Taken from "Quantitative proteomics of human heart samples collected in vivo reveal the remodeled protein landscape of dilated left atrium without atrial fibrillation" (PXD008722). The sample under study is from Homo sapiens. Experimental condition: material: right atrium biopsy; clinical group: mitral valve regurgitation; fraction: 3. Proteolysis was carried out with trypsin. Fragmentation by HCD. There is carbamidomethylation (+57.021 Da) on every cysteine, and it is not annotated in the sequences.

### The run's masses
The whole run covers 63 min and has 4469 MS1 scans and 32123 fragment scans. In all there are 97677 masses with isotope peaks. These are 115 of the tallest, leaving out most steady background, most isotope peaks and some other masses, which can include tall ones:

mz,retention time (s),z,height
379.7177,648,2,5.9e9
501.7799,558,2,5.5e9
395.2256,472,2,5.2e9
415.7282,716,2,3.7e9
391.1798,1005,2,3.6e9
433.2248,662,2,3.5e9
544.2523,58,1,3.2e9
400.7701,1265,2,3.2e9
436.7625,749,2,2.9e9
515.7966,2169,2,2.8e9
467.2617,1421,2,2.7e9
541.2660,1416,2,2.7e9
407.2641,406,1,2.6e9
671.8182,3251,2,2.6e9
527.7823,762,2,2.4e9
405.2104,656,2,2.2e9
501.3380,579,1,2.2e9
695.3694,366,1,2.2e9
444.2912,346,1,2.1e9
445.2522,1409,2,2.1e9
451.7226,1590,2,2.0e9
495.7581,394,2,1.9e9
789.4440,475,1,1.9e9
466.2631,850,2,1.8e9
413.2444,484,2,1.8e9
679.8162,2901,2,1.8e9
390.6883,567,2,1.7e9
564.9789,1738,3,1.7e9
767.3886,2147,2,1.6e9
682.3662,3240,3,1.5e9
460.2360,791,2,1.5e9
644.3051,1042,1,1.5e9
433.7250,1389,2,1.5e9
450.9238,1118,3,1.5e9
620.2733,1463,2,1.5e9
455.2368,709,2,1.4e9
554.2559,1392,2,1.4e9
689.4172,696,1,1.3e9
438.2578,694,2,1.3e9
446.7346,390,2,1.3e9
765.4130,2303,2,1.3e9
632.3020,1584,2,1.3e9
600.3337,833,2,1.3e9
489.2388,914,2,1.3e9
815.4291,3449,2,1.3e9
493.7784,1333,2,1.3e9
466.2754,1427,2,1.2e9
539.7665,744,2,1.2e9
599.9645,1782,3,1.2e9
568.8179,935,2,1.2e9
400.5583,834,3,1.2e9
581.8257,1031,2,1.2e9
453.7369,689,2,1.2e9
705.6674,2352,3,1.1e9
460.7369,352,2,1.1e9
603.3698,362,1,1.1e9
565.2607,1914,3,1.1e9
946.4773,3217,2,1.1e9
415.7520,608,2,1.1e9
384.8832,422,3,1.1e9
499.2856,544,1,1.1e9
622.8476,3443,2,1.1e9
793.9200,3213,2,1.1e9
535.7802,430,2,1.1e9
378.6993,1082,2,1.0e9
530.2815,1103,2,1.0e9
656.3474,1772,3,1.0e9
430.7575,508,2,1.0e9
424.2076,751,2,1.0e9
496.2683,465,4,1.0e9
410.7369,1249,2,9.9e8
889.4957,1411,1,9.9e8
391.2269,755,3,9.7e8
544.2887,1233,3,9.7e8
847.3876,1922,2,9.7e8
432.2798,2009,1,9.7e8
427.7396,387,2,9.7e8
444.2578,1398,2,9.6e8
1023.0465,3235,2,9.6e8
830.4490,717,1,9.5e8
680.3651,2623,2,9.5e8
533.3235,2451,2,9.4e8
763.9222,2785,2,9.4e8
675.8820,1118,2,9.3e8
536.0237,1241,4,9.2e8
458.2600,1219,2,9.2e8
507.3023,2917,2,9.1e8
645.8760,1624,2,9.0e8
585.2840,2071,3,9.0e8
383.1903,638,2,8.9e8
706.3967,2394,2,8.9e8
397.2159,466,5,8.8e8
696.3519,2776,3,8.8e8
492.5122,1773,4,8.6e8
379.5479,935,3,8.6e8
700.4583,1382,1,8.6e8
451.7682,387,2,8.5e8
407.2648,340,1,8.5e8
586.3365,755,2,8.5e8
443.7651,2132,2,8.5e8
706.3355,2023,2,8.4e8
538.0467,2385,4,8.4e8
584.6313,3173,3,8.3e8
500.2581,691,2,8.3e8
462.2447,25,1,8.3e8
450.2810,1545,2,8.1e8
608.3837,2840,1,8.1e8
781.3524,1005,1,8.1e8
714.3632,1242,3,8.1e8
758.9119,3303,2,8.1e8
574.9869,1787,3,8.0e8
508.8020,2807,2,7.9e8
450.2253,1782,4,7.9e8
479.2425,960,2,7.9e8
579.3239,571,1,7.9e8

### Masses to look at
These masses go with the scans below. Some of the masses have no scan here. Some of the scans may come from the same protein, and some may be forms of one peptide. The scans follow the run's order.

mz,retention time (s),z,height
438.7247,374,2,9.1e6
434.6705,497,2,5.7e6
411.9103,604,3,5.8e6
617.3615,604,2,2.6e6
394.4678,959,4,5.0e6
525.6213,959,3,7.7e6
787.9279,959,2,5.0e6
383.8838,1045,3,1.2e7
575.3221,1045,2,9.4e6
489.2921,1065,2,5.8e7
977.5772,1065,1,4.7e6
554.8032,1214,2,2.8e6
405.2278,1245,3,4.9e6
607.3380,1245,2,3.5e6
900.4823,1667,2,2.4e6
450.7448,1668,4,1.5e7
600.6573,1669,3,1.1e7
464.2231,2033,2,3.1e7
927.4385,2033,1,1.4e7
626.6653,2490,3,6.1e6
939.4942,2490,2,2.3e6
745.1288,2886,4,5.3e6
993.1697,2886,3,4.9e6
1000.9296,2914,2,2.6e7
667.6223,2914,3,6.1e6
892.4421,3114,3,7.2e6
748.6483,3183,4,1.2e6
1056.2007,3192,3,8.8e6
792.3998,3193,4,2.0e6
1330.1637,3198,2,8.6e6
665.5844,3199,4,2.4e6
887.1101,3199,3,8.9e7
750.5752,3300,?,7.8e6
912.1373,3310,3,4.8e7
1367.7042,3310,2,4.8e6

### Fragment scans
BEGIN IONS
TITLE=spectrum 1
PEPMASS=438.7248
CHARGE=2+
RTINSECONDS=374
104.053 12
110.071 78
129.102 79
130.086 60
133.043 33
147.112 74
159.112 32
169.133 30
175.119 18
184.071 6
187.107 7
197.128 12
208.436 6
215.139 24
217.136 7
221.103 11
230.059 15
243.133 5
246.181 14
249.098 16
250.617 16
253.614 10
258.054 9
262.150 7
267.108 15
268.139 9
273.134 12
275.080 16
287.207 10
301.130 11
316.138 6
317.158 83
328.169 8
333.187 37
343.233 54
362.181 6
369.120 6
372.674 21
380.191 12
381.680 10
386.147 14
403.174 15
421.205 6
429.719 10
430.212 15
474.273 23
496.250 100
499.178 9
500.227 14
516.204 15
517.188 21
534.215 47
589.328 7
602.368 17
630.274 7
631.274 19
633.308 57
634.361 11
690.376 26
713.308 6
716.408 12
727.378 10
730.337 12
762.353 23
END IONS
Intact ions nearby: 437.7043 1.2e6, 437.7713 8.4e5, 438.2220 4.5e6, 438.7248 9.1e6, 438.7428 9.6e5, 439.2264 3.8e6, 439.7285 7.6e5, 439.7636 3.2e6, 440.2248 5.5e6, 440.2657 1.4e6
Putative IDs:
- CNKMPVK [0.99]
Source protein: Titin (TTN, Q8WZ42)
Annotated peaks:
ion	m/z
y1	147.112
y2	246.181
y3	343.233
y4	474.273
y5	602.368
y6	716.408
b2	275.080
b3	403.174
b4	534.215
b5	631.274
b5^2+	316.138
b6	730.337
y1-H2O	129.102
y1-NH3	130.086
b2-NH3	258.054
b3-NH3	386.147
b4-H2O	516.204
b4-NH3	517.188
b6-NH3	713.308
a1	133.043
p-H2O^2+	429.719
p-NH3^2+	430.212
MPV internal	328.169
M immonium	104.053

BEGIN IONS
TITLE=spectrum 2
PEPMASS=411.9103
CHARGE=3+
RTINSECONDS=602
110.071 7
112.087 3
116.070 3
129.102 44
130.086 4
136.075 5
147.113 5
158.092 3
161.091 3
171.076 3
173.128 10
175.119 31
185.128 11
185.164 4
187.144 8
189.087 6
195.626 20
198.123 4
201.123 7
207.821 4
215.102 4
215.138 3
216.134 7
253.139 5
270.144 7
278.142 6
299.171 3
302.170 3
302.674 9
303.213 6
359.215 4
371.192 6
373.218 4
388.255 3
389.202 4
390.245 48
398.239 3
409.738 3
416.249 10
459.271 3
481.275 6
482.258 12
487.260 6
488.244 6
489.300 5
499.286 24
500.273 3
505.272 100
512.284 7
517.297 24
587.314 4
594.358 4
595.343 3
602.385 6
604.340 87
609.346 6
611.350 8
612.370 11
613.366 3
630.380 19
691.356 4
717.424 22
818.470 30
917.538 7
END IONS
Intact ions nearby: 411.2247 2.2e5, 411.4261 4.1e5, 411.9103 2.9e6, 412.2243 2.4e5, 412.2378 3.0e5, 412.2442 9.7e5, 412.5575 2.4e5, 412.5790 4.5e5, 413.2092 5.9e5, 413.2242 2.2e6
Putative IDs:
- KSTVTIVDSKR [0.99]
Source protein: Titin (TTN, Q8WZ42)
Annotated peaks:
ion	m/z
y1	175.119
y2	303.213
y3	390.245
y3^2+	195.626
y4	505.272
y4^2+	253.139
y5	604.340
y5^2+	302.674
y6	717.424
y6^2+	359.215
y7	818.470
y7^2+	409.738
y8	917.538
y8^2+	459.271
b2	216.134
b4	416.249
b5	517.297
b6	630.380
y1-NH3	158.092
y3-NH3	373.218
y4-H2O	487.260
y4-NH3	488.244
y5-NH3	587.314
b2-H2O	198.123
b3-H2O	299.171
b4-H2O	398.239
b5-H2O	499.286
b5-NH3	500.273
b6-H2O	612.370
a4	388.255
a5	489.300
a6	602.385
ST-CO internal	161.091
ST-H2O internal	171.076
TV-CO internal	173.128
TI-CO internal	187.144
ST internal	189.087
TV internal	201.123
VD internal	215.102
TI internal	215.138
TVT internal	302.170
STVT internal	389.202
R-NH3 immonium	112.087

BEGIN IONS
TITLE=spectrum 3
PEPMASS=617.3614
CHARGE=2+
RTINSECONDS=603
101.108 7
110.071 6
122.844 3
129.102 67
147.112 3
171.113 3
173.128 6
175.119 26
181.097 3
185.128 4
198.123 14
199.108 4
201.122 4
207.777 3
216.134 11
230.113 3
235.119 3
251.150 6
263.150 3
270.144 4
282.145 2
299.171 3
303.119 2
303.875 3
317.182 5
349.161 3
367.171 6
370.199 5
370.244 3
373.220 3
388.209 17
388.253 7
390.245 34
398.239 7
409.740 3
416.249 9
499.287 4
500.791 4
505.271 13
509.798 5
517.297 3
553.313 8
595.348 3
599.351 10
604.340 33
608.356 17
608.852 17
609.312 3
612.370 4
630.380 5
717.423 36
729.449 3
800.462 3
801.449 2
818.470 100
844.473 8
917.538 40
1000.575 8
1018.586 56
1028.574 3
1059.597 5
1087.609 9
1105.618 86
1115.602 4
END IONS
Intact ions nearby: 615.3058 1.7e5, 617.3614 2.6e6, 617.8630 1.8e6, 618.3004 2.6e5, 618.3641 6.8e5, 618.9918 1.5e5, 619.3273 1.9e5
The same neutral mass as scan 2, at another charge and at about the same time. Shared peaks include that scan's y1, y3, y4, y5, y6, y7, y7^2+ and y8.
Putative IDs:
- KSTVTIVDSKR [0.99]
Source protein: Titin (TTN, Q8WZ42)
Annotated peaks:
ion	m/z
y1	175.119
y3	390.245
y4	505.271
y5	604.340
y6	717.423
y7	818.470
y7^2+	409.740
y8	917.538
y9	1018.586
y9^2+	509.798
y10	1105.618
y10^2+	553.313
b2	216.134
b3	317.182
b4	416.249
b5	517.297
b6	630.380
b7	729.449
b8	844.473
b10	1059.597
y3-NH3	373.220
y7-H2O	800.462
y7-NH3	801.449
y9-H2O	1000.575
y9-H2O^2+	500.791
y10-H2O	1087.609
b2-H2O	198.123
b2-NH3	199.108
b3-H2O	299.171
b4-H2O	398.239
b5-H2O	499.287
b6-H2O	612.370
a1	101.108
a4	388.253
p-H2O^2+	608.356
p-NH3^2+	608.852
TV-CO internal	173.128
TV internal	201.122

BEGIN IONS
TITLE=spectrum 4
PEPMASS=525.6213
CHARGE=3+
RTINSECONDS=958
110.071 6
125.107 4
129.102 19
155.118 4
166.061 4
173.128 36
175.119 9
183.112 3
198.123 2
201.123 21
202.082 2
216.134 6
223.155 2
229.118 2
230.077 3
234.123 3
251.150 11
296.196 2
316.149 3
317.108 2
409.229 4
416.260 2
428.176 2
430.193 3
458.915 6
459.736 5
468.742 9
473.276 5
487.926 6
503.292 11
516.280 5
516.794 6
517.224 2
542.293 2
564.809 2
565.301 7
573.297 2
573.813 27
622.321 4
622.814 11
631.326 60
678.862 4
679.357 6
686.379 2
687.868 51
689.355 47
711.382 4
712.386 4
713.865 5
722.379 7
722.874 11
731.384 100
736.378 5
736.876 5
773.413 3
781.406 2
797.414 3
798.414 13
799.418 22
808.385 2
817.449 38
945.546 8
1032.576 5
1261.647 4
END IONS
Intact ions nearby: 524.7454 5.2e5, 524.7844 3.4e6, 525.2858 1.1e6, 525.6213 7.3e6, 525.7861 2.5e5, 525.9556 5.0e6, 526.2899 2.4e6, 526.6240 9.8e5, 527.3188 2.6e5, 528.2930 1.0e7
Putative IDs:
- LSIDNSKKGESQLR [0.99]
Source protein: Titin (TTN, Q8WZ42)
Annotated peaks:
ion	m/z
y1	175.119
y3	416.260
y4	503.292
y6	689.355
y7	817.449
y7^2+	409.229
y8	945.546
y8^2+	473.276
y9	1032.576
y9^2+	516.794
y10^2+	573.813
y11	1261.647
y11^2+	631.326
y12^2+	687.868
y12^3+	458.915
y13^2+	731.384
y13^3+	487.926
b2	201.123
y10-H2O^2+	564.809
y10-NH3^2+	565.301
y11-H2O^2+	622.321
y11-NH3^2+	622.814
y12-H2O^2+	678.862
y12-NH3^2+	679.357
y13-H2O^2+	722.379
y13-NH3^2+	722.874
b2-H2O	183.112
b3-H2O	296.196
a2	173.128
SK-H2O internal	198.123
NS internal	202.082
SK internal	216.134
ID internal	229.118
DN internal	230.077
SID internal	316.149
DNS internal	317.108
SIDN internal	430.193

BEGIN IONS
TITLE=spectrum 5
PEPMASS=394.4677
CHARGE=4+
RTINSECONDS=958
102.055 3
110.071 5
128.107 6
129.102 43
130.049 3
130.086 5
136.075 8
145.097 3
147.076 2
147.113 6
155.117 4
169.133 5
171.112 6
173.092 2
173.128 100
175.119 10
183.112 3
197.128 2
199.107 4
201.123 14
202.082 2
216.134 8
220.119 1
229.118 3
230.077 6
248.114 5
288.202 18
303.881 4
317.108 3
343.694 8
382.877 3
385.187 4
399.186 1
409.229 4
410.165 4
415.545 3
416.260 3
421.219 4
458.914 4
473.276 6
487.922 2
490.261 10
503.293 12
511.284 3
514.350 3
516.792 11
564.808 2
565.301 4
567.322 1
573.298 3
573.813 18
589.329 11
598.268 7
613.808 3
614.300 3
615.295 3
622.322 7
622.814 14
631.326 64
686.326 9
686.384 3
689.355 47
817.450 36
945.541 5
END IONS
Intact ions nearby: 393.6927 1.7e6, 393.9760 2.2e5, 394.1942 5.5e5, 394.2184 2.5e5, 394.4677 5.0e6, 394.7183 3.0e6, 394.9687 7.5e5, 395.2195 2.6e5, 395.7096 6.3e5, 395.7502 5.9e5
The same neutral mass as scan 4, in a different charge state and at about the same time. The peaks in common include scan 4's y7^2+, y8, y8^2+, y9^2+, y10^2+, y11^2+, y12^3+ and y13^3+.
Putative IDs:
- LSIDNSKKGESQLR [0.99]
Source protein: Titin (TTN, Q8WZ42)
Annotated peaks:
ion	m/z
y1	175.119
y2	288.202
y3	416.260
y4	503.293
y6	689.355
y7	817.450
y7^2+	409.229
y8	945.541
y8^2+	473.276
y9^2+	516.792
y10^2+	573.813
y10^3+	382.877
y11^2+	631.326
y11^3+	421.219
y12^3+	458.914
y13^3+	487.922
b2	201.123
y10-H2O^2+	564.808
y10-NH3^2+	565.301
y11-H2O^2+	622.322
y11-NH3^2+	622.814
b2-H2O	183.112
a2	173.128
NS internal	202.082
SK internal	216.134
ID internal	229.118
DN internal	230.077
DNS internal	317.108
E immonium	102.055

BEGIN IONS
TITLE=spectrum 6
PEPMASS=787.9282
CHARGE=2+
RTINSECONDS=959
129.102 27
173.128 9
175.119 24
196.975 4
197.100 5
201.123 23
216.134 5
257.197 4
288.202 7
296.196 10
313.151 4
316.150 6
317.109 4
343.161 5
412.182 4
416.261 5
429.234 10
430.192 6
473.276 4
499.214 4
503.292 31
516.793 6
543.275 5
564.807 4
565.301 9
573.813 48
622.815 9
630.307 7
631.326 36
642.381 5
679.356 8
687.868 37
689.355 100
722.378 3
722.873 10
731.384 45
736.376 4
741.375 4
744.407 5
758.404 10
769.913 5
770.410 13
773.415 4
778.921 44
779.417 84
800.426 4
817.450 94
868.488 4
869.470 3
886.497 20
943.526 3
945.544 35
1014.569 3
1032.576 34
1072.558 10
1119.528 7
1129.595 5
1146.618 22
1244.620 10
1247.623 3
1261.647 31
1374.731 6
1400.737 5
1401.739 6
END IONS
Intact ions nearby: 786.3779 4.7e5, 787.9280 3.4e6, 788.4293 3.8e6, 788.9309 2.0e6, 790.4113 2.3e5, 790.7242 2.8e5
The same neutral mass as scan 5, in a different charge state and at about the same time. Recurring here: that scan's y4, y6, y7, y8, y8^2+, y9^2+, y10^2+ and y11^2+.
Putative IDs:
- LSIDNSKKGESQLR [0.99]
Source protein: Titin (TTN, Q8WZ42)
Annotated peaks:
ion	m/z
y1	175.119
y2	288.202
y3	416.261
y4	503.292
y6	689.355
y7	817.450
y8	945.544
y8^2+	473.276
y9	1032.576
y9^2+	516.793
y10	1146.618
y10^2+	573.813
y11	1261.647
y11^2+	631.326
y12	1374.731
y12^2+	687.868
y13^2+	731.384
b2	201.123
b4	429.234
b5	543.275
b6	630.307
b7	758.404
b8	886.497
b9	943.526
b10	1072.558
b13	1400.737
y7-NH3	800.426
y9-H2O	1014.569
y10-NH3	1129.595
y10-H2O^2+	564.807
y10-NH3^2+	565.301
y11-NH3	1244.620
y11-NH3^2+	622.815
y12-NH3^2+	679.356
y13-H2O^2+	722.378
y13-NH3^2+	722.873
b3-H2O	296.196
b7-NH3	741.375
b8-H2O	868.488
b8-NH3	869.470
a2	173.128
p-H2O^2+	778.921
p-NH3^2+	779.417
SK internal	216.134
KK internal	257.197
SID internal	316.150
DNS internal	317.109
IDN internal	343.161
SIDN internal	430.192
b13 M+1	1401.739

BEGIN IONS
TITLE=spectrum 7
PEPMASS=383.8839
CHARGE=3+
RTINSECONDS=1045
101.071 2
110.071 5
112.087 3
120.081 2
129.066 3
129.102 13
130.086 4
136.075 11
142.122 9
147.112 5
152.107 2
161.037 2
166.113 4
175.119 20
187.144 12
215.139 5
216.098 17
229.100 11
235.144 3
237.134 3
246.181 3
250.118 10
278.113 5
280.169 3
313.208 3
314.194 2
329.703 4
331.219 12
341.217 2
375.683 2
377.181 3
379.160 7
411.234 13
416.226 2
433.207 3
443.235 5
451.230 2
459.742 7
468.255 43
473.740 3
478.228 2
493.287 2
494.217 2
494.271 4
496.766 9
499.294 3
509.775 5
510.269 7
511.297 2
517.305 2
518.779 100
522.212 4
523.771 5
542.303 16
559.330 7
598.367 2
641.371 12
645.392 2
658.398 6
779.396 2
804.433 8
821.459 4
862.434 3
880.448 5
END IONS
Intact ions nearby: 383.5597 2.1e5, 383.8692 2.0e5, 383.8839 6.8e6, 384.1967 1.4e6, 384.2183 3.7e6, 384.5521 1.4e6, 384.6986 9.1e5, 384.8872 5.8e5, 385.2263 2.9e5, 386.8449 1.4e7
Putative IDs:
- ITNYVVERR [0.99]
Source protein: Titin (TTN, Q8WZ42)
Annotated peaks:
ion	m/z
y1	175.119
y2	331.219
y2^2+	166.113
y4	559.330
y4^2+	280.169
y5	658.398
y5^2+	329.703
y6	821.459
y6^2+	411.234
y7^2+	468.255
y8^2+	518.779
b2	215.139
y2-H2O	313.208
y2-NH3	314.194
y3-NH3	443.235
y4-NH3	542.303
y5-NH3	641.371
y6-NH3	804.433
y7-NH3^2+	459.742
y8-H2O^2+	509.775
y8-NH3^2+	510.269
a2	187.144
TN internal	216.098
NY-CO internal	250.118
NY internal	278.113
NYV internal	377.181
TNY internal	379.160
TNYV internal	478.228
R-NH3 immonium	112.087
Y immonium	136.075

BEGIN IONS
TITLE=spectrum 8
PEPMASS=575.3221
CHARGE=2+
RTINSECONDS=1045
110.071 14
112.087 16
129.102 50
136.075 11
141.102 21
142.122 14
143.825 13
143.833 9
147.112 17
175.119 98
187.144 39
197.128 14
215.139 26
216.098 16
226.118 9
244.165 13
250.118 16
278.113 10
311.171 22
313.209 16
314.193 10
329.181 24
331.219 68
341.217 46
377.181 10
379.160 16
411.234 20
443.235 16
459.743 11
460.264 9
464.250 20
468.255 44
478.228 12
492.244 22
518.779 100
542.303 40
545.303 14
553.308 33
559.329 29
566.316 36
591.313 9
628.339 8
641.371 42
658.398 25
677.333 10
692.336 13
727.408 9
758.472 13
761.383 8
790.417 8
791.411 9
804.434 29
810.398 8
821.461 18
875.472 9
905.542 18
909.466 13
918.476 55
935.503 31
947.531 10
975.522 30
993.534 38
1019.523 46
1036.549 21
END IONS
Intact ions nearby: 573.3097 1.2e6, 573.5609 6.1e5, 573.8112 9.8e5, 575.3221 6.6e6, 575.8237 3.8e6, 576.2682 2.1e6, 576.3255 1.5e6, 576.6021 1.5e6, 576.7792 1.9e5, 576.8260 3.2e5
Same neutral mass as scan 7, at another charge and at about the same time. Recurring here: scan 7's y1, y2, y4, y5, y6, y6^2+, y7^2+ and y8^2+.
Putative IDs:
- ITNYVVERR [0.99]
Source protein: Titin (TTN, Q8WZ42)
Annotated peaks:
ion	m/z
y1	175.119
y2	331.219
y3	460.264
y4	559.329
y5	658.398
y6	821.461
y6^2+	411.234
y7	935.503
y7^2+	468.255
y8	1036.549
y8^2+	518.779
b2	215.139
b3	329.181
b4	492.244
b5	591.313
b8	975.522
y2-H2O	313.209
y2-NH3	314.193
y3-NH3	443.235
y4-NH3	542.303
y5-NH3	641.371
y6-NH3	804.434
y7-NH3	918.476
y7-NH3^2+	459.743
y8-NH3	1019.523
b2-H2O	197.128
b3-H2O	311.171
a2	187.144
a4	464.250
a8	947.531
p-H2O^2+	566.316
TN internal	216.098
NY-CO internal	250.118
NY internal	278.113
NYV internal	377.181
TNY internal	379.160
TNYV internal	478.228
R-NH3 immonium	112.087
Y immonium	136.075

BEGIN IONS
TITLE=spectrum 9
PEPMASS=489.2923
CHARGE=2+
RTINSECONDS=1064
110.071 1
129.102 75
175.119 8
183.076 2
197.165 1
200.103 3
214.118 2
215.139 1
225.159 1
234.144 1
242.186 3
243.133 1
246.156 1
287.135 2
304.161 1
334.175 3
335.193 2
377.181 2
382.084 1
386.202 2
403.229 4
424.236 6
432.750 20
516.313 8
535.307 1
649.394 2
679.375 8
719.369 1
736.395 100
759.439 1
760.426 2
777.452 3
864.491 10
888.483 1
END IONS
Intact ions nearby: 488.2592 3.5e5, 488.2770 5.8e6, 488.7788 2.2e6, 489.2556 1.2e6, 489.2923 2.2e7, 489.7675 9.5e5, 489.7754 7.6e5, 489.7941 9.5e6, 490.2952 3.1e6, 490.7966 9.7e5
Putative IDs:
- IKGYIVER [0.99]
Source protein: Titin (TTN, Q8WZ42)
Annotated peaks:
ion	m/z
y1	175.119
y2	304.161
y3	403.229
y4	516.313
y5	679.375
y6	736.395
y7	864.491
y7^2+	432.750
b2	242.186
y2-NH3	287.135
y3-NH3	386.202
y6-NH3	719.369
y7-NH3^2+	424.236
b2-NH3	225.159
GYI internal	334.175

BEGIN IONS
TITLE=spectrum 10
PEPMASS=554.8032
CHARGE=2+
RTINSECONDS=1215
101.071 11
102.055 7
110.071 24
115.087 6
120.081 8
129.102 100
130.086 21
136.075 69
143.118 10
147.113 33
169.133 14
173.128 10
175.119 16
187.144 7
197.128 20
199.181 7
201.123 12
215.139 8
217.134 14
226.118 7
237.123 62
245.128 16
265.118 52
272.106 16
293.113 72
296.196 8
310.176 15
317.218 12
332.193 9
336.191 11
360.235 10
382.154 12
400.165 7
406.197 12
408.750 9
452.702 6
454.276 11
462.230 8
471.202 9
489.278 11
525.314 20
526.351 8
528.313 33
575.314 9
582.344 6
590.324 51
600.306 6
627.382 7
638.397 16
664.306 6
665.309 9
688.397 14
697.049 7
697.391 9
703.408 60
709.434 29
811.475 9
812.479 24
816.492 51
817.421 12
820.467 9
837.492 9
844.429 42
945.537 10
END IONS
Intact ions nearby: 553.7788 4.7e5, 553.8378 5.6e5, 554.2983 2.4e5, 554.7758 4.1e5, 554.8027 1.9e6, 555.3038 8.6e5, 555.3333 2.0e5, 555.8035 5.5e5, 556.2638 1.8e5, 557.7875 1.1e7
Putative IDs:
- YEILTEGRK [0.99]
Source protein: Titin (TTN, Q8WZ42)
Annotated peaks:
ion	m/z
y1	147.113
y3	360.235
y4	489.278
y5	590.324
y6	703.408
y7	816.492
y7^2+	408.750
y8	945.537
b2	293.113
b3	406.197
y1-H2O	129.102
y1-NH3	130.086
a2	265.118
E immonium	102.055
Y immonium	136.075

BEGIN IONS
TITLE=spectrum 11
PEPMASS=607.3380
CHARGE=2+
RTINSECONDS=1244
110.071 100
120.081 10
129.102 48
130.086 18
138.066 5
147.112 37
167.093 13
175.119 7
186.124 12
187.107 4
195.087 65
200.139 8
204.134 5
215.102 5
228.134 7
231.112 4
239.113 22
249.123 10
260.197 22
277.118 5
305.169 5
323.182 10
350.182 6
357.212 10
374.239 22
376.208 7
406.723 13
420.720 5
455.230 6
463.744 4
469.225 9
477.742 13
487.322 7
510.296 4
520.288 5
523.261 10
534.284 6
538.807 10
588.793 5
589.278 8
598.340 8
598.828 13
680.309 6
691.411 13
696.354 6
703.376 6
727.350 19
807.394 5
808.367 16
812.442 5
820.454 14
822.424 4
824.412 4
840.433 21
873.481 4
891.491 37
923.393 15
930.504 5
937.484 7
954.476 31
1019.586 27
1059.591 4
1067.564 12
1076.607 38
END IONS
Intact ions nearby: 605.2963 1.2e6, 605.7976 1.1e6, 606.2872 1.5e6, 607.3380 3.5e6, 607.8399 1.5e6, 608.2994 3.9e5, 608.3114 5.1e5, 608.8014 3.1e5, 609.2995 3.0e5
Putative IDs:
- HGKAEGFINLK [0.99]
Source protein: Titin (TTN, Q8WZ42)
Annotated peaks:
ion	m/z
y1	147.112
y2	260.197
y3	374.239
y4	487.322
y6	691.411
y7	820.454
y8	891.491
y9	1019.586
y9^2+	510.296
y10	1076.607
y10^2+	538.807
b2	195.087
b3	323.182
b5	523.261
b7	727.350
b8	840.433
b8^2+	420.720
b9	954.476
b9^2+	477.742
b10	1067.564
b10^2+	534.284
y1-H2O	129.102
y1-NH3	130.086
y3-NH3	357.212
y8-H2O	873.481
b3-H2O	305.169
b4-H2O	376.208
b8-H2O	822.424
b9-NH3^2+	469.225
a2	167.093
a8	812.442
p-NH3^2+	598.828
GK internal	186.124
KA internal	200.139
IN internal	228.134
H immonium	110.071
F immonium	120.081

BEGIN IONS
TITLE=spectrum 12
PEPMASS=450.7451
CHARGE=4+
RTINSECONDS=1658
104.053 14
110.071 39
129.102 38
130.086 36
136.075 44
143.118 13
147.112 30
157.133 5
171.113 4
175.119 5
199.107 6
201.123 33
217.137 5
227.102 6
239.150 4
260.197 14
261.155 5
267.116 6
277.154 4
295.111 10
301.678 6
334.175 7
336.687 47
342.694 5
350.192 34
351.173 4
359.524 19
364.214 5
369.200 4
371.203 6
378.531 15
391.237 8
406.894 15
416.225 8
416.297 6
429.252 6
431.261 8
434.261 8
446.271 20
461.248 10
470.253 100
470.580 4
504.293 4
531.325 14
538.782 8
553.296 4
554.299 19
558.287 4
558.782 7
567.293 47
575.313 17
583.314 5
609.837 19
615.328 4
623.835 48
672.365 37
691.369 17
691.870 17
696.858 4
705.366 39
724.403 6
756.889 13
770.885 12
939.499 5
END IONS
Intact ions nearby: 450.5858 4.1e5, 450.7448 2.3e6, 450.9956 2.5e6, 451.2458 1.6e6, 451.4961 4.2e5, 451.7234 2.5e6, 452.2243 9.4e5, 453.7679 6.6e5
Putative IDs:
- VRDSLRPDHGLYMIK [0.99]
Source protein: Titin (TTN, Q8WZ42)
Annotated peaks:
ion	m/z
y1	147.112
y2	260.197
y3	391.237
y4	554.299
y6	724.403
y10^2+	615.328
b3	371.203
b6^2+	364.214
b8	939.499
b8^2+	470.253
b9^2+	538.782
b9^3+	359.524
b10^2+	567.293
b10^3+	378.531
b11^2+	623.835
b11^3+	416.225
b12^2+	705.366
b12^3+	470.580
b13^2+	770.885
y1-H2O	129.102
y1-NH3	130.086
b2-NH3	239.150
b5-H2O^2+	277.154
b8-H2O^2+	461.248
b10-H2O^2+	558.287
b10-NH3^2+	558.782
b12-NH3^2+	696.858
GL-CO internal	143.118
GL internal	171.113
SL internal	201.123
YM-CO internal	267.116
YM internal	295.111
GLY internal	334.175
M immonium	104.053
H immonium	110.071
Y immonium	136.075

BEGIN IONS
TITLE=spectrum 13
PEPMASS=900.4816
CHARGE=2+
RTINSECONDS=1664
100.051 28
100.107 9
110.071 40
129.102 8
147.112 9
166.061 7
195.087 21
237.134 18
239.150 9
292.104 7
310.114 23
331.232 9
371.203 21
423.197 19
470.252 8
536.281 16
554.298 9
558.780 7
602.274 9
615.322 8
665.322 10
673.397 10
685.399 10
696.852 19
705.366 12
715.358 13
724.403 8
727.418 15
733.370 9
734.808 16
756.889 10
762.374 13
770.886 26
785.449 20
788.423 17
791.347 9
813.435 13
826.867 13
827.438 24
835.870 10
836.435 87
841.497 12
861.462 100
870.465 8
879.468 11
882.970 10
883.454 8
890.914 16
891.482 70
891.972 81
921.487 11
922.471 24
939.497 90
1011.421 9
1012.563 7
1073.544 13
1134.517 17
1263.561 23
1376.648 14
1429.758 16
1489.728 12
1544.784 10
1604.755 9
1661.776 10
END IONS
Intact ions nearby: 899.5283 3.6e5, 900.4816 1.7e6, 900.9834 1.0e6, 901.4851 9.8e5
The same neutral mass as scan 12, in a different charge state and at about the same time. Shared peaks include scan 12's b8, b8^2+, b12^2+, b13^2+, y1, y4, y6 and y10^2+.
Putative IDs:
- VRDSLRPDHGLYMIK [0.99]
Source protein: Titin (TTN, Q8WZ42)
Annotated peaks:
ion	m/z
y1	147.112
y4	554.298
y6	724.403
y7	861.462
y9	1073.544
y10^2+	615.322
y12	1429.758
y13	1544.784
b3	371.203
b6	727.418
b8	939.497
b8^2+	470.252
b12^2+	705.366
b13^2+	770.886
y1-H2O	129.102
b2-NH3	239.150
b8-H2O	921.487
b8-NH3	922.471
b10-NH3^2+	558.780
b12-NH3^2+	696.852
b13-NH3^2+	762.374
p-H2O^2+	891.482
p-NH3^2+	891.972
HG internal	195.087
DHG internal	310.114
DHGL internal	423.197
H immonium	110.071

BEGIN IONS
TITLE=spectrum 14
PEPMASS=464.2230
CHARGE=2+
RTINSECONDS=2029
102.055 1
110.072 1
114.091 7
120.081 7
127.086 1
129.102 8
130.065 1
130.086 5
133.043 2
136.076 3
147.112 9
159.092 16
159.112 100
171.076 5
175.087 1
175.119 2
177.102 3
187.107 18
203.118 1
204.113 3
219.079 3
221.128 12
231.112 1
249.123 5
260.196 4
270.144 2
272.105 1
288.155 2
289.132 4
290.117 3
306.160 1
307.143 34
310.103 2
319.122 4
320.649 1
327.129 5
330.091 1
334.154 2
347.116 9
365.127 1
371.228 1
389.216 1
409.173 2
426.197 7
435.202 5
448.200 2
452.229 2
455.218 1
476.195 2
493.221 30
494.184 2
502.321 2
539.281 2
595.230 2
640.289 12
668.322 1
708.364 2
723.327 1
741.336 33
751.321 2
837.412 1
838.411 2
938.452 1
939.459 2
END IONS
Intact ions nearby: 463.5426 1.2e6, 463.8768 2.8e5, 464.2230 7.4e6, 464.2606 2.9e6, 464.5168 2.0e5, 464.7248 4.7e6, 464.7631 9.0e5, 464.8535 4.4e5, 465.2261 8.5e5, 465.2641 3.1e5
Putative IDs:
- SVTFWCK [0.99]
Source protein: Titin (TTN, Q8WZ42)
Annotated peaks:
ion	m/z
y1	147.112
y2	307.143
y3	493.221
y4	640.289
y4^2+	320.649
y5	741.336
b2	187.107
b3	288.155
y1-H2O	129.102
y1-NH3	130.086
y2-H2O	289.132
y2-NH3	290.117
y3-NH3	476.195
y5-H2O	723.327
b3-H2O	270.144
a2	159.112
p-H2O^2+	455.218
TF-CO internal	221.128
TF-H2O internal	231.112
TF internal	249.123
FW-CO internal	306.160
WC-CO internal	319.122
FW internal	334.154
WC internal	347.116
TFW internal	435.202
FWC internal	494.184
TFWC internal	595.230
F immonium	120.081
C(cam) immonium	133.043
W immonium	159.092

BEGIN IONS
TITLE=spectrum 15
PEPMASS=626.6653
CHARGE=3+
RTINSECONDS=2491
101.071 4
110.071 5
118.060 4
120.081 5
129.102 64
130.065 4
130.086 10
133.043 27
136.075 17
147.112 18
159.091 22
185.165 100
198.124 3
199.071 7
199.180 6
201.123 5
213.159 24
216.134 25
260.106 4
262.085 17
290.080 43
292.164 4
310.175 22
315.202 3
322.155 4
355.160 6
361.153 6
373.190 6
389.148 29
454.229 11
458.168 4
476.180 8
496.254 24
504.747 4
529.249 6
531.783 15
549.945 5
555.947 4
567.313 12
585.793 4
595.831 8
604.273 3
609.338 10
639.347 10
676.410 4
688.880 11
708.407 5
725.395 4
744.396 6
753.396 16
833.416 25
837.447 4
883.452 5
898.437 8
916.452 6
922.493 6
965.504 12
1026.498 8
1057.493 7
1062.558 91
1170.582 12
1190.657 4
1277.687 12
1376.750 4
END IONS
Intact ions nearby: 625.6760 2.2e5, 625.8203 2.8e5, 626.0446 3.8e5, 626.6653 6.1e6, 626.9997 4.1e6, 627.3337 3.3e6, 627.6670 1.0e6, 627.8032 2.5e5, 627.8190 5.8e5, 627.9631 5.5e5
Putative IDs:
- LVCEVSKPGAEVIWYK [0.99]
Source protein: Titin (TTN, Q8WZ42)
Annotated peaks:
ion	m/z
y1	147.112
y2	310.175
y3	496.254
y4	609.338
y5	708.407
y6	837.447
y8	965.504
y9	1062.558
y9^2+	531.783
y10	1190.657
y10^2+	595.831
y11	1277.687
y11^2+	639.347
y12	1376.750
y12^2+	688.880
y13^2+	753.396
y14^2+	833.416
y14^3+	555.947
b2	213.159
b3	373.190
b11	1170.582
b11^2+	585.793
y1-H2O	129.102
y1-NH3	130.086
y2-H2O	292.164
y13-H2O^2+	744.396
a2	185.165
SK-H2O internal	198.124
SK internal	216.134
VC internal	260.106
CE-CO internal	262.085
CE internal	290.080
VSK internal	315.202
PGAE internal	355.160
VCE internal	389.148
PGAEV internal	454.229
CEVS internal	476.180
PGAEVI internal	567.313
C(cam) immonium	133.043
Y immonium	136.075
W immonium	159.091

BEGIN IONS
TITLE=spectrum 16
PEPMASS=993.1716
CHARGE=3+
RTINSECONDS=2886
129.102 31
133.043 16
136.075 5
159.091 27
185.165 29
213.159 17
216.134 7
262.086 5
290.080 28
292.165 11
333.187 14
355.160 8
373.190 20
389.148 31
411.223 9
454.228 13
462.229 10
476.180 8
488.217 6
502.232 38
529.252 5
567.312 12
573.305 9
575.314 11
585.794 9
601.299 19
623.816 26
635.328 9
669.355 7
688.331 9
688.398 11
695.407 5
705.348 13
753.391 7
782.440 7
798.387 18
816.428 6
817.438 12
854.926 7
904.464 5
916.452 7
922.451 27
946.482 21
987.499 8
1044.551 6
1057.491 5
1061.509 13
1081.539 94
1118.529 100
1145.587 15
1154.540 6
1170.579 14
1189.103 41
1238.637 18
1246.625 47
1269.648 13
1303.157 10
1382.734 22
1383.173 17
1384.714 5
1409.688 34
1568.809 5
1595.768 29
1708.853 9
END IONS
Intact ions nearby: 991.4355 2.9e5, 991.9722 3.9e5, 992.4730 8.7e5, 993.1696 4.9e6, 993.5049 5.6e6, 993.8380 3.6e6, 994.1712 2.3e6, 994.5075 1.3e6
Against scan 15, the neutral mass is about 1099.52 Da heavier. The peaks in common include that scan's b2, b3, b11 and b11^2+. Shifted by that mass, divided by the ion's charge: scan 15's y1 to 1246.625 (y11 here), y2 to 1409.688 (y12 here), y3 to 1595.768 (y13 here), y4 to 1708.853 (y14 here), y9^2+ to 1081.539 (y19^2+ here).
Putative IDs:
- LVCEVSKPGAEVIWYKGDEEIIETGR [0.99]
Source protein: Titin (TTN, Q8WZ42)
Annotated peaks:
ion	m/z
y3	333.187
y4	462.229
y5	575.314
y6	688.398
y7	817.438
y8	946.482
y9	1061.509
y10	1118.529
y11	1246.625
y11^2+	623.816
y12	1409.688
y12^2+	705.348
y13	1595.768
y13^2+	798.387
y14	1708.853
y14^2+	854.926
y15^2+	904.464
y19^2+	1081.539
y20^2+	1145.587
y21^2+	1189.103
y22^2+	1238.637
y23^2+	1303.157
y24^2+	1383.173
y24^3+	922.451
b2	213.159
b3	373.190
b4	502.232
b5	601.299
b6	688.331
b7	816.428
b11	1170.579
b11^2+	585.794
b12	1269.648
b12^2+	635.328
b13	1382.734
b14	1568.809
a2	185.165
a5	573.305
p-NH3^3+	987.499
SK internal	216.134
CE-CO internal	262.086
CE internal	290.080
YK internal	292.165
PGAE internal	355.160
VCE internal	389.148
PGAEV internal	454.228
CEVS internal	476.180
VCEV internal	488.217
PGAEVI internal	567.312
C(cam) immonium	133.043
Y immonium	136.075
W immonium	159.091

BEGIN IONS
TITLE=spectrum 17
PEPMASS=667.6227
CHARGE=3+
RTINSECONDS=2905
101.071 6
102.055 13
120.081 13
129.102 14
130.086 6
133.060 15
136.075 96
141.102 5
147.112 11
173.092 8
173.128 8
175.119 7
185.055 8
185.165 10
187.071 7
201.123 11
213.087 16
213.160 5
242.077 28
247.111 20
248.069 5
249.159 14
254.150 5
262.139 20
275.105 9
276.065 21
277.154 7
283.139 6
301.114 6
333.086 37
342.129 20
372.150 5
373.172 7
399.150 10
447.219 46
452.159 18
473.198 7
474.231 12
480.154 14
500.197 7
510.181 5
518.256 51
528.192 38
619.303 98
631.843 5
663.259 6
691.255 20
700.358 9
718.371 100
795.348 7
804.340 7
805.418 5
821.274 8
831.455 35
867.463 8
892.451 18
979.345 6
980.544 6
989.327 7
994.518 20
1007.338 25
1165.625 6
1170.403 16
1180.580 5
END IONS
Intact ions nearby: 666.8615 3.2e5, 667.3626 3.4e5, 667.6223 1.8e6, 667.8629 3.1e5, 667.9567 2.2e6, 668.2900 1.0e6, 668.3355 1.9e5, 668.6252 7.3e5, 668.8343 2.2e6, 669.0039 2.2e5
Putative IDs:
- DCGFPDEGEYIVTAGQDK [0.99]
Source protein: Titin (TTN, Q8WZ42)
Annotated peaks:
ion	m/z
y1	147.112
y2	262.139
y4	447.219
y5	518.256
y6	619.303
y7	718.371
y8	831.455
y9	994.518
y11	1180.580
b2	276.065
b3	333.086
b4	480.154
b7	821.274
b9	1007.338
b10	1170.403
y1-H2O	129.102
y1-NH3	130.086
y3-NH3	373.172
y7-H2O	700.358
b9-H2O	989.327
a2	248.069
a4	452.159
a9	979.345
TA internal	173.092
VT-CO internal	173.128
IV-CO internal	185.165
EG internal	187.071
VT internal	201.123
PD internal	213.087
IV internal	213.160
YI-CO internal	249.159
YI internal	277.154
GQD internal	301.114
PDE internal	342.129
AGQD internal	372.150
PDEG internal	399.150
PDEGE internal	528.192
PDEGEY internal	691.255
Q immonium	101.071
E immonium	102.055
F immonium	120.081
Y immonium	136.075

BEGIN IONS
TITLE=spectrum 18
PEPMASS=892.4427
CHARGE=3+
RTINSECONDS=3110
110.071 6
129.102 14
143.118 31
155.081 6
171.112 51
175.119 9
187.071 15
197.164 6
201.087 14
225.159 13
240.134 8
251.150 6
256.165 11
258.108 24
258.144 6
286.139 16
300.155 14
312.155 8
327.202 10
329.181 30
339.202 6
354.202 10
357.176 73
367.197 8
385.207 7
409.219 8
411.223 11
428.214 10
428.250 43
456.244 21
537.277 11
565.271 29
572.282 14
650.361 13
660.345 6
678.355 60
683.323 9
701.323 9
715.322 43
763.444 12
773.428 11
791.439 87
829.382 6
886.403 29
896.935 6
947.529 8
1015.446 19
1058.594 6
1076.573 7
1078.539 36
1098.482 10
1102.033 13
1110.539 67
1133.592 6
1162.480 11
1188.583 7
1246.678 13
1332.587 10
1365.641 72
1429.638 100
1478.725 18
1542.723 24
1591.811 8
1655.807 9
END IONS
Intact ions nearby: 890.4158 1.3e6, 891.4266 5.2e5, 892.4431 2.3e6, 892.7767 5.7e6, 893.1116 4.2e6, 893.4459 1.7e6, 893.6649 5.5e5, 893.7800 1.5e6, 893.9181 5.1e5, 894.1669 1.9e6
Putative IDs:
- VAEGVPTTQHLLPGLM(ox)EGQEYSFR [0.99]
Source protein: Titin (TTN, Q8WZ42)
Annotated peaks:
ion	m/z
y1	175.119
y3	409.219
y4	572.282
y5	701.323
y6	829.382
y7	886.403
y8	1015.446
y9	1162.480
y11	1332.587
y12	1429.638
y12^2+	715.322
y13	1542.723
y14	1655.807
y15^2+	896.935
y19^2+	1110.539
y21^2+	1188.583
b2	171.112
b3	300.155
b4	357.176
b5	456.244
b11	1133.592
b12	1246.678
y9-CH4SO	1098.482
y12-CH4SO	1365.641
y12-CH4SO^2+	683.323
y13-CH4SO	1478.725
y14-CH4SO	1591.811
y19-CH4SO^2+	1078.539
y19-NH3^2+	1102.033
a2	143.118
a4	329.181
a5	428.250
PG internal	155.081
EG internal	187.071
AE internal	201.087
HL internal	251.150
QE internal	258.108
EGV internal	286.139
PTTQ internal	428.214
PTTQH internal	565.271
PTTQHL internal	678.355
H immonium	110.071

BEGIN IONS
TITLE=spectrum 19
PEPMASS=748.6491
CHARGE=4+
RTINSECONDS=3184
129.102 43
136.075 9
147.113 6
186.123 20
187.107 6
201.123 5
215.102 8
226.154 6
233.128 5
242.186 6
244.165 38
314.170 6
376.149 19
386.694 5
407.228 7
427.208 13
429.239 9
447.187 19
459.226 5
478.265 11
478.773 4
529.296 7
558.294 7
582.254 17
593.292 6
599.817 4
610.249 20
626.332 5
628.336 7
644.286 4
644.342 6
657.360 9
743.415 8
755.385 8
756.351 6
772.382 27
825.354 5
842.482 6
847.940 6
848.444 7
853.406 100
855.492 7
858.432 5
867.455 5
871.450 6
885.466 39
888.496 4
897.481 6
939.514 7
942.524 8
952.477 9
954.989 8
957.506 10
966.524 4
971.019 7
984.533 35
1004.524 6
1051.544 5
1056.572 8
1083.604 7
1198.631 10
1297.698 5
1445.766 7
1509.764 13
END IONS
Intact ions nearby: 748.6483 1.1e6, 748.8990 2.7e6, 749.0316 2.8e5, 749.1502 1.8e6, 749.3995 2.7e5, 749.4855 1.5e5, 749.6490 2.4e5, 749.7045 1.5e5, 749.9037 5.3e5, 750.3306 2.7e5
Putative IDs:
- IKTADQDLVVDVGKPLTM(ox)VVPYDAYPK [0.99]
Source protein: Titin (TTN, Q8WZ42)
Annotated peaks:
ion	m/z
y1	147.113
y2	244.165
y3	407.228
y4	478.265
y5	593.292
y6	756.351
y7	853.406
y7^2+	427.208
y8	952.477
y9	1051.544
y13	1509.764
y13^2+	755.385
y15^2+	847.940
y16^2+	897.481
y17^2+	954.989
y18^2+	1004.524
b2	242.186
b5	529.296
b6	657.360
b7	772.382
b7^2+	386.694
b8	885.466
b9	984.533
b10	1083.604
b11	1198.631
b11^2+	599.817
b12	1297.698
b18^2+	971.019
y1-H2O	129.102
y2-H2O	226.154
y13-CH4SO	1445.766
b8-H2O	867.455
b9-H2O	966.524
b17-H2O^2+	888.496
GK internal	186.123
VD-CO internal	187.107
VD internal	215.102
VVD internal	314.170
PYD internal	376.149
PYDA internal	447.187
PLTM(ox) internal	459.226
PLTM(ox)V internal	558.294
PYDAY internal	610.249
Y immonium	136.075
y15^2+ M+1	848.444

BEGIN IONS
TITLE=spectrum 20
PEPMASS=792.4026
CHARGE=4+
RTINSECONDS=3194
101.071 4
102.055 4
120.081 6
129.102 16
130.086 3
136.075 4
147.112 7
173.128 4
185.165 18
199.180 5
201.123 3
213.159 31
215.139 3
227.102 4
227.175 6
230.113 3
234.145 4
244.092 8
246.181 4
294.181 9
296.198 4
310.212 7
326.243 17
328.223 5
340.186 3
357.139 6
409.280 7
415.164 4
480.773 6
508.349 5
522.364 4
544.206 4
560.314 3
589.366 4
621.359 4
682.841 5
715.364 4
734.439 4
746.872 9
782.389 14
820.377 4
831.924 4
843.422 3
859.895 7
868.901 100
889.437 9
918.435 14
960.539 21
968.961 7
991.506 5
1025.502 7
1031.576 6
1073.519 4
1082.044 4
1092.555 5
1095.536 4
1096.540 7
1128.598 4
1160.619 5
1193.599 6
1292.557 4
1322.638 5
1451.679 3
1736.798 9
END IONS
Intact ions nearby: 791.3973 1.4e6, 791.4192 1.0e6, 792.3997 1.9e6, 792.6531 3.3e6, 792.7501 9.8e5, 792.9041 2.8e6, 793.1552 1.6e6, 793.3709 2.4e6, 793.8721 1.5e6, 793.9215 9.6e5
Putative IDs:
- (pyro)-QGASKPSRPTEEIQAVDTQEAPEIFLDVK [0.90]
Source protein: Titin (TTN, Q8WZ42)
Annotated peaks:
ion	m/z
y1	147.112
y2	246.181
y5	621.359
y6	734.439
y8	960.539
y8^2+	480.773
y9	1031.576
y10	1160.619
b13^2+	682.841
b14^2+	746.872
b15^2+	782.389
b16^2+	831.924
b17^2+	889.437
y1-H2O	129.102
y1-NH3	130.086
PEI internal	340.186
PEIFLD internal	715.364
Q immonium	101.071
E immonium	102.055
F immonium	120.081

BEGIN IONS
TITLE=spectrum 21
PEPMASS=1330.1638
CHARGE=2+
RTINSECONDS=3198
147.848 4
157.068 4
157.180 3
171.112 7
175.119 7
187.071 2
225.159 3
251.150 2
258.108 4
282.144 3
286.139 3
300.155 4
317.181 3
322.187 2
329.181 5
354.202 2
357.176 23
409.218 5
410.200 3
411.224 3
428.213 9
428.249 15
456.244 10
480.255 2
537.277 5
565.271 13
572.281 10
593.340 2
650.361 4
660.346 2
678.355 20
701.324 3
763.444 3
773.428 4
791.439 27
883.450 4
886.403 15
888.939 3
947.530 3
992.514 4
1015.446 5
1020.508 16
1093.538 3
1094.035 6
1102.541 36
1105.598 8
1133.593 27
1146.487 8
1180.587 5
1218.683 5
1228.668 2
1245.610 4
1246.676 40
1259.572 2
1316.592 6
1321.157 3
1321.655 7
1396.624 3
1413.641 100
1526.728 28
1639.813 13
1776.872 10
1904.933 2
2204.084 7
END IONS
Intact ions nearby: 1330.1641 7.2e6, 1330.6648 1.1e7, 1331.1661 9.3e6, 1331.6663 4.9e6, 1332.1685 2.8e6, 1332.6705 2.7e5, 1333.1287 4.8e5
Against scan 18, this peptide measures about 15.99 Da lighter. The peaks in common include scan 18's b11, b12, y1, y3, y4, y5, y7 and y8. Moved by the same mass: that scan's y9 to 1146.487, y11 to 1316.592, y12 to 1413.641, y13 to 1526.728, y14 to 1639.813.
Putative IDs:
- VAEGVPTTQHLLPGLMEGQEYSFR [0.99]
Source protein: Titin (TTN, Q8WZ42)
Annotated peaks:
ion	m/z
y1	175.119
y2	322.187
y3	409.218
y4	572.281
y5	701.324
y7	886.403
y8	1015.446
y9	1146.487
y10	1259.572
y11	1316.592
y12	1413.641
y13	1526.728
y14	1639.813
y15	1776.872
y15^2+	888.939
y16	1904.933
y19	2204.084
y19^2+	1102.541
y21^2+	1180.587
b2	171.112
b3	300.155
b4	357.176
b5	456.244
b9	883.450
b10	1020.508
b11	1133.593
b12	1246.676
y12-NH3	1396.624
y19-H2O^2+	1093.538
y19-NH3^2+	1094.035
b3-H2O	282.144
b12-H2O	1228.668
a4	329.181
a5	428.249
a10	992.514
a11	1105.598
a12	1218.683
p-H2O^2+	1321.157
p-NH3^2+	1321.655
EG internal	187.071
HL internal	251.150
QE internal	258.108
EGV internal	286.139
PTTQ internal	428.213
TQHL internal	480.255
PTTQH internal	565.271
PTTQHL internal	678.355

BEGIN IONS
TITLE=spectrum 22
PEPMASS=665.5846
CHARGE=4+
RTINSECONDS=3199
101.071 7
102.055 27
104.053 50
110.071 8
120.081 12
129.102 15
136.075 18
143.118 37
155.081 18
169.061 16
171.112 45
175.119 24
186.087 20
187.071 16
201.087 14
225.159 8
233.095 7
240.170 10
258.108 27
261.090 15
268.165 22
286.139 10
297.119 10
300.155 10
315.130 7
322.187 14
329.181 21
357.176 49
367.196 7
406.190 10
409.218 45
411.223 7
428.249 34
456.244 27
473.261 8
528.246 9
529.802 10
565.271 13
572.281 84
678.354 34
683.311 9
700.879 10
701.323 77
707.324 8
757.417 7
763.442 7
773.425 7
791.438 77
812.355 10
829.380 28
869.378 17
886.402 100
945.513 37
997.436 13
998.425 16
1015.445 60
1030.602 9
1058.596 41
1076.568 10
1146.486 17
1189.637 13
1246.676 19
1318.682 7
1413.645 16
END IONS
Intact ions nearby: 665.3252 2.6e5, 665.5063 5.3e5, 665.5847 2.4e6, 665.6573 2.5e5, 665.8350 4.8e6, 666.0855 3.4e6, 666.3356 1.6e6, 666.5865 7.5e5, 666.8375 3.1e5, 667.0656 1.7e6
The same neutral mass as scan 21, in a different charge state and at about the same time. Recurring here: that scan's y2, y3, y4, y5, y7, y8, y9 and y12.
Putative IDs:
- VAEGVPTTQHLLPGLMEGQEYSFR [0.99]
Source protein: Titin (TTN, Q8WZ42)
Annotated peaks:
ion	m/z
y1	175.119
y2	322.187
y3	409.218
y4	572.281
y5	701.323
y6	829.380
y7	886.402
y8	1015.445
y9	1146.486
y12	1413.645
y12^2+	707.324
b2	171.112
b3	300.155
b4	357.176
b5	456.244
b12	1246.676
b14^2+	700.879
b15^2+	757.417
y5-H2O	683.311
y6-NH3	812.355
y6-H2O^2+	406.190
y7-NH3	869.378
y8-H2O	997.436
y8-NH3	998.425
a2	143.118
a4	329.181
a5	428.249
PG internal	155.081
EG-H2O internal	169.061
GQ internal	186.087
EG internal	187.071
AE internal	201.087
ME-CO internal	233.095
QE internal	258.108
ME internal	261.090
LPG internal	268.165
EGV internal	286.139
EGQ-H2O internal	297.119
EGQ internal	315.130
PGLME internal	528.246
PTTQH internal	565.271
PTTQHL internal	678.354
Q immonium	101.071
E immonium	102.055
M immonium	104.053
H immonium	110.071
F immonium	120.081
Y immonium	136.075

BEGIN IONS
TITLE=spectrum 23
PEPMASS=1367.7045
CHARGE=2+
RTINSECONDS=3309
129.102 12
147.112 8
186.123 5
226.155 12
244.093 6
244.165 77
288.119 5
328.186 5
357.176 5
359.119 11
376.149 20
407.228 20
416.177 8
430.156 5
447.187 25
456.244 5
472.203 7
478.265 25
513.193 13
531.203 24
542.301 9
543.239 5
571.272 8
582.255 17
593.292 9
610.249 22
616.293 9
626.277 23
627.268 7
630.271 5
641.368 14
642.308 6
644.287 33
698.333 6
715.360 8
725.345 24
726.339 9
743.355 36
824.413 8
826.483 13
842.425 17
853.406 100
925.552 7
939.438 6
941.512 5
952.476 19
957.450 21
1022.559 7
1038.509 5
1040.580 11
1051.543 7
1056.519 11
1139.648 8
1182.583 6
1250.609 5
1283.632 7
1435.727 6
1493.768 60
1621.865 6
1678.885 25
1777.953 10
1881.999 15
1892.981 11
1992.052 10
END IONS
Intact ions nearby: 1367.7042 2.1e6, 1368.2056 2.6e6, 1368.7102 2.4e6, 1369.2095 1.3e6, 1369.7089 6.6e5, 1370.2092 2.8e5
Relative to scan 19, this peptide measures about 257.17 Da lighter. The peaks in common include scan 19's y1, y2, y3, y4, y5, y7, y8 and y9.
Putative IDs:
- TADQDLVVDVGKPLTMVVPYDAYPK [0.99]
Source protein: Titin (TTN, Q8WZ42)
Annotated peaks:
ion	m/z
y1	147.112
y2	244.165
y3	407.228
y4	478.265
y5	593.292
y7	853.406
y8	952.476
y9	1051.543
y10	1182.583
y11	1283.632
y13	1493.768
y14	1621.865
y15	1678.885
y16	1777.953
y17	1892.981
y18	1992.052
b3	288.119
b4	416.177
b5	531.203
b6	644.287
b7	743.355
b8	842.425
b9	957.450
b10	1056.519
b18	1881.999
y1-H2O	129.102
y2-H2O	226.155
b5-H2O	513.193
b6-H2O	626.277
b7-H2O	725.345
b8-H2O	824.413
b9-H2O	939.438
b10-H2O	1038.509
a6	616.293
a7	715.360
GK internal	186.123
DQ internal	244.093
DLV internal	328.186
QDL internal	357.176
DQD internal	359.119
PYD internal	376.149
ADQD internal	430.156
PYDA internal	447.187
QDLV internal	456.244
DQDL internal	472.203
PLTMV internal	542.301
PYDAY internal	610.249
PLTMVV internal	641.368

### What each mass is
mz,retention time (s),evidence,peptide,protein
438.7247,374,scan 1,CNKMPVK,TTN
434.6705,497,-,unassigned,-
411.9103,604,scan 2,KSTVTIVDSKR,TTN
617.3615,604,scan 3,KSTVTIVDSKR,TTN
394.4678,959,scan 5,LSIDNSKKGESQLR,TTN
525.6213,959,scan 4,LSIDNSKKGESQLR,TTN
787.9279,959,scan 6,LSIDNSKKGESQLR,TTN
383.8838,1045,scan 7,ITNYVVERR,TTN
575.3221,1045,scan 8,ITNYVVERR,TTN
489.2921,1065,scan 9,IKGYIVER,TTN
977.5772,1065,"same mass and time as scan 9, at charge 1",IKGYIVER,TTN
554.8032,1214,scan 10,YEILTEGRK,TTN
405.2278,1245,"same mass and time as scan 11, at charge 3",HGKAEGFINLK,TTN
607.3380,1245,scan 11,HGKAEGFINLK,TTN
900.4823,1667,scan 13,VRDSLRPDHGLYMIK,TTN
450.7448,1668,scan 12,VRDSLRPDHGLYMIK,TTN
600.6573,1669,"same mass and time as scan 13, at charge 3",VRDSLRPDHGLYMIK,TTN
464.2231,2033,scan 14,SVTFWCK,TTN
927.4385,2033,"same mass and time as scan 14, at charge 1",SVTFWCK,TTN
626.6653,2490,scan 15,LVCEVSKPGAEVIWYK,TTN
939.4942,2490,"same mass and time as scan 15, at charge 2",LVCEVSKPGAEVIWYK,TTN
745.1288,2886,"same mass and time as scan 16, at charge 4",LVCEVSKPGAEVIWYKGDEEIIETGR,TTN
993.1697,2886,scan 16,LVCEVSKPGAEVIWYKGDEEIIETGR,TTN
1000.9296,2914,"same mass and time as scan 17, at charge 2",DCGFPDEGEYIVTAGQDK,TTN
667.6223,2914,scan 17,DCGFPDEGEYIVTAGQDK,TTN
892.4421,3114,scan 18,VAEGVPTTQHLLPGLM(ox)EGQEYSFR,TTN
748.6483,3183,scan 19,IKTADQDLVVDVGKPLTM(ox)VVPYDAYPK,TTN
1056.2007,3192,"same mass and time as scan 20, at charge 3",(pyro)-QGASKPSRPTEEIQAVDTQEAPEIFLDVK,TTN
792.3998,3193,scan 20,(pyro)-QGASKPSRPTEEIQAVDTQEAPEIFLDVK,TTN
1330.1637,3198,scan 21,VAEGVPTTQHLLPGLMEGQEYSFR,TTN
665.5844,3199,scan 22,VAEGVPTTQHLLPGLMEGQEYSFR,TTN
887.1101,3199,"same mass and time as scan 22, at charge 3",VAEGVPTTQHLLPGLMEGQEYSFR,TTN
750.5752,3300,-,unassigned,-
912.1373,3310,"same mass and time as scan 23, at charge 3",TADQDLVVDVGKPLTMVVPYDAYPK,TTN
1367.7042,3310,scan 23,TADQDLVVDVGKPLTMVVPYDAYPK,TTN

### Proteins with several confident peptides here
- Scans 1, 2, 3, 4, 5, 6, 7, 8, 9, 10, 11, 12, 13, 14, 15, 16, 17, 18, 19, 20, 21, 22 and 23: 16 peptides of Titin (TTN, Q8WZ42). These scans cover residues 13409-13443, 13677-13683, 13721-13738, 13929-13955, 14002-14012, 14546-14553, 14594-14622, 14672-14682, 14742-14750, 14859-14865, 14960-14983 and 15681-15709 of its 34350 residues.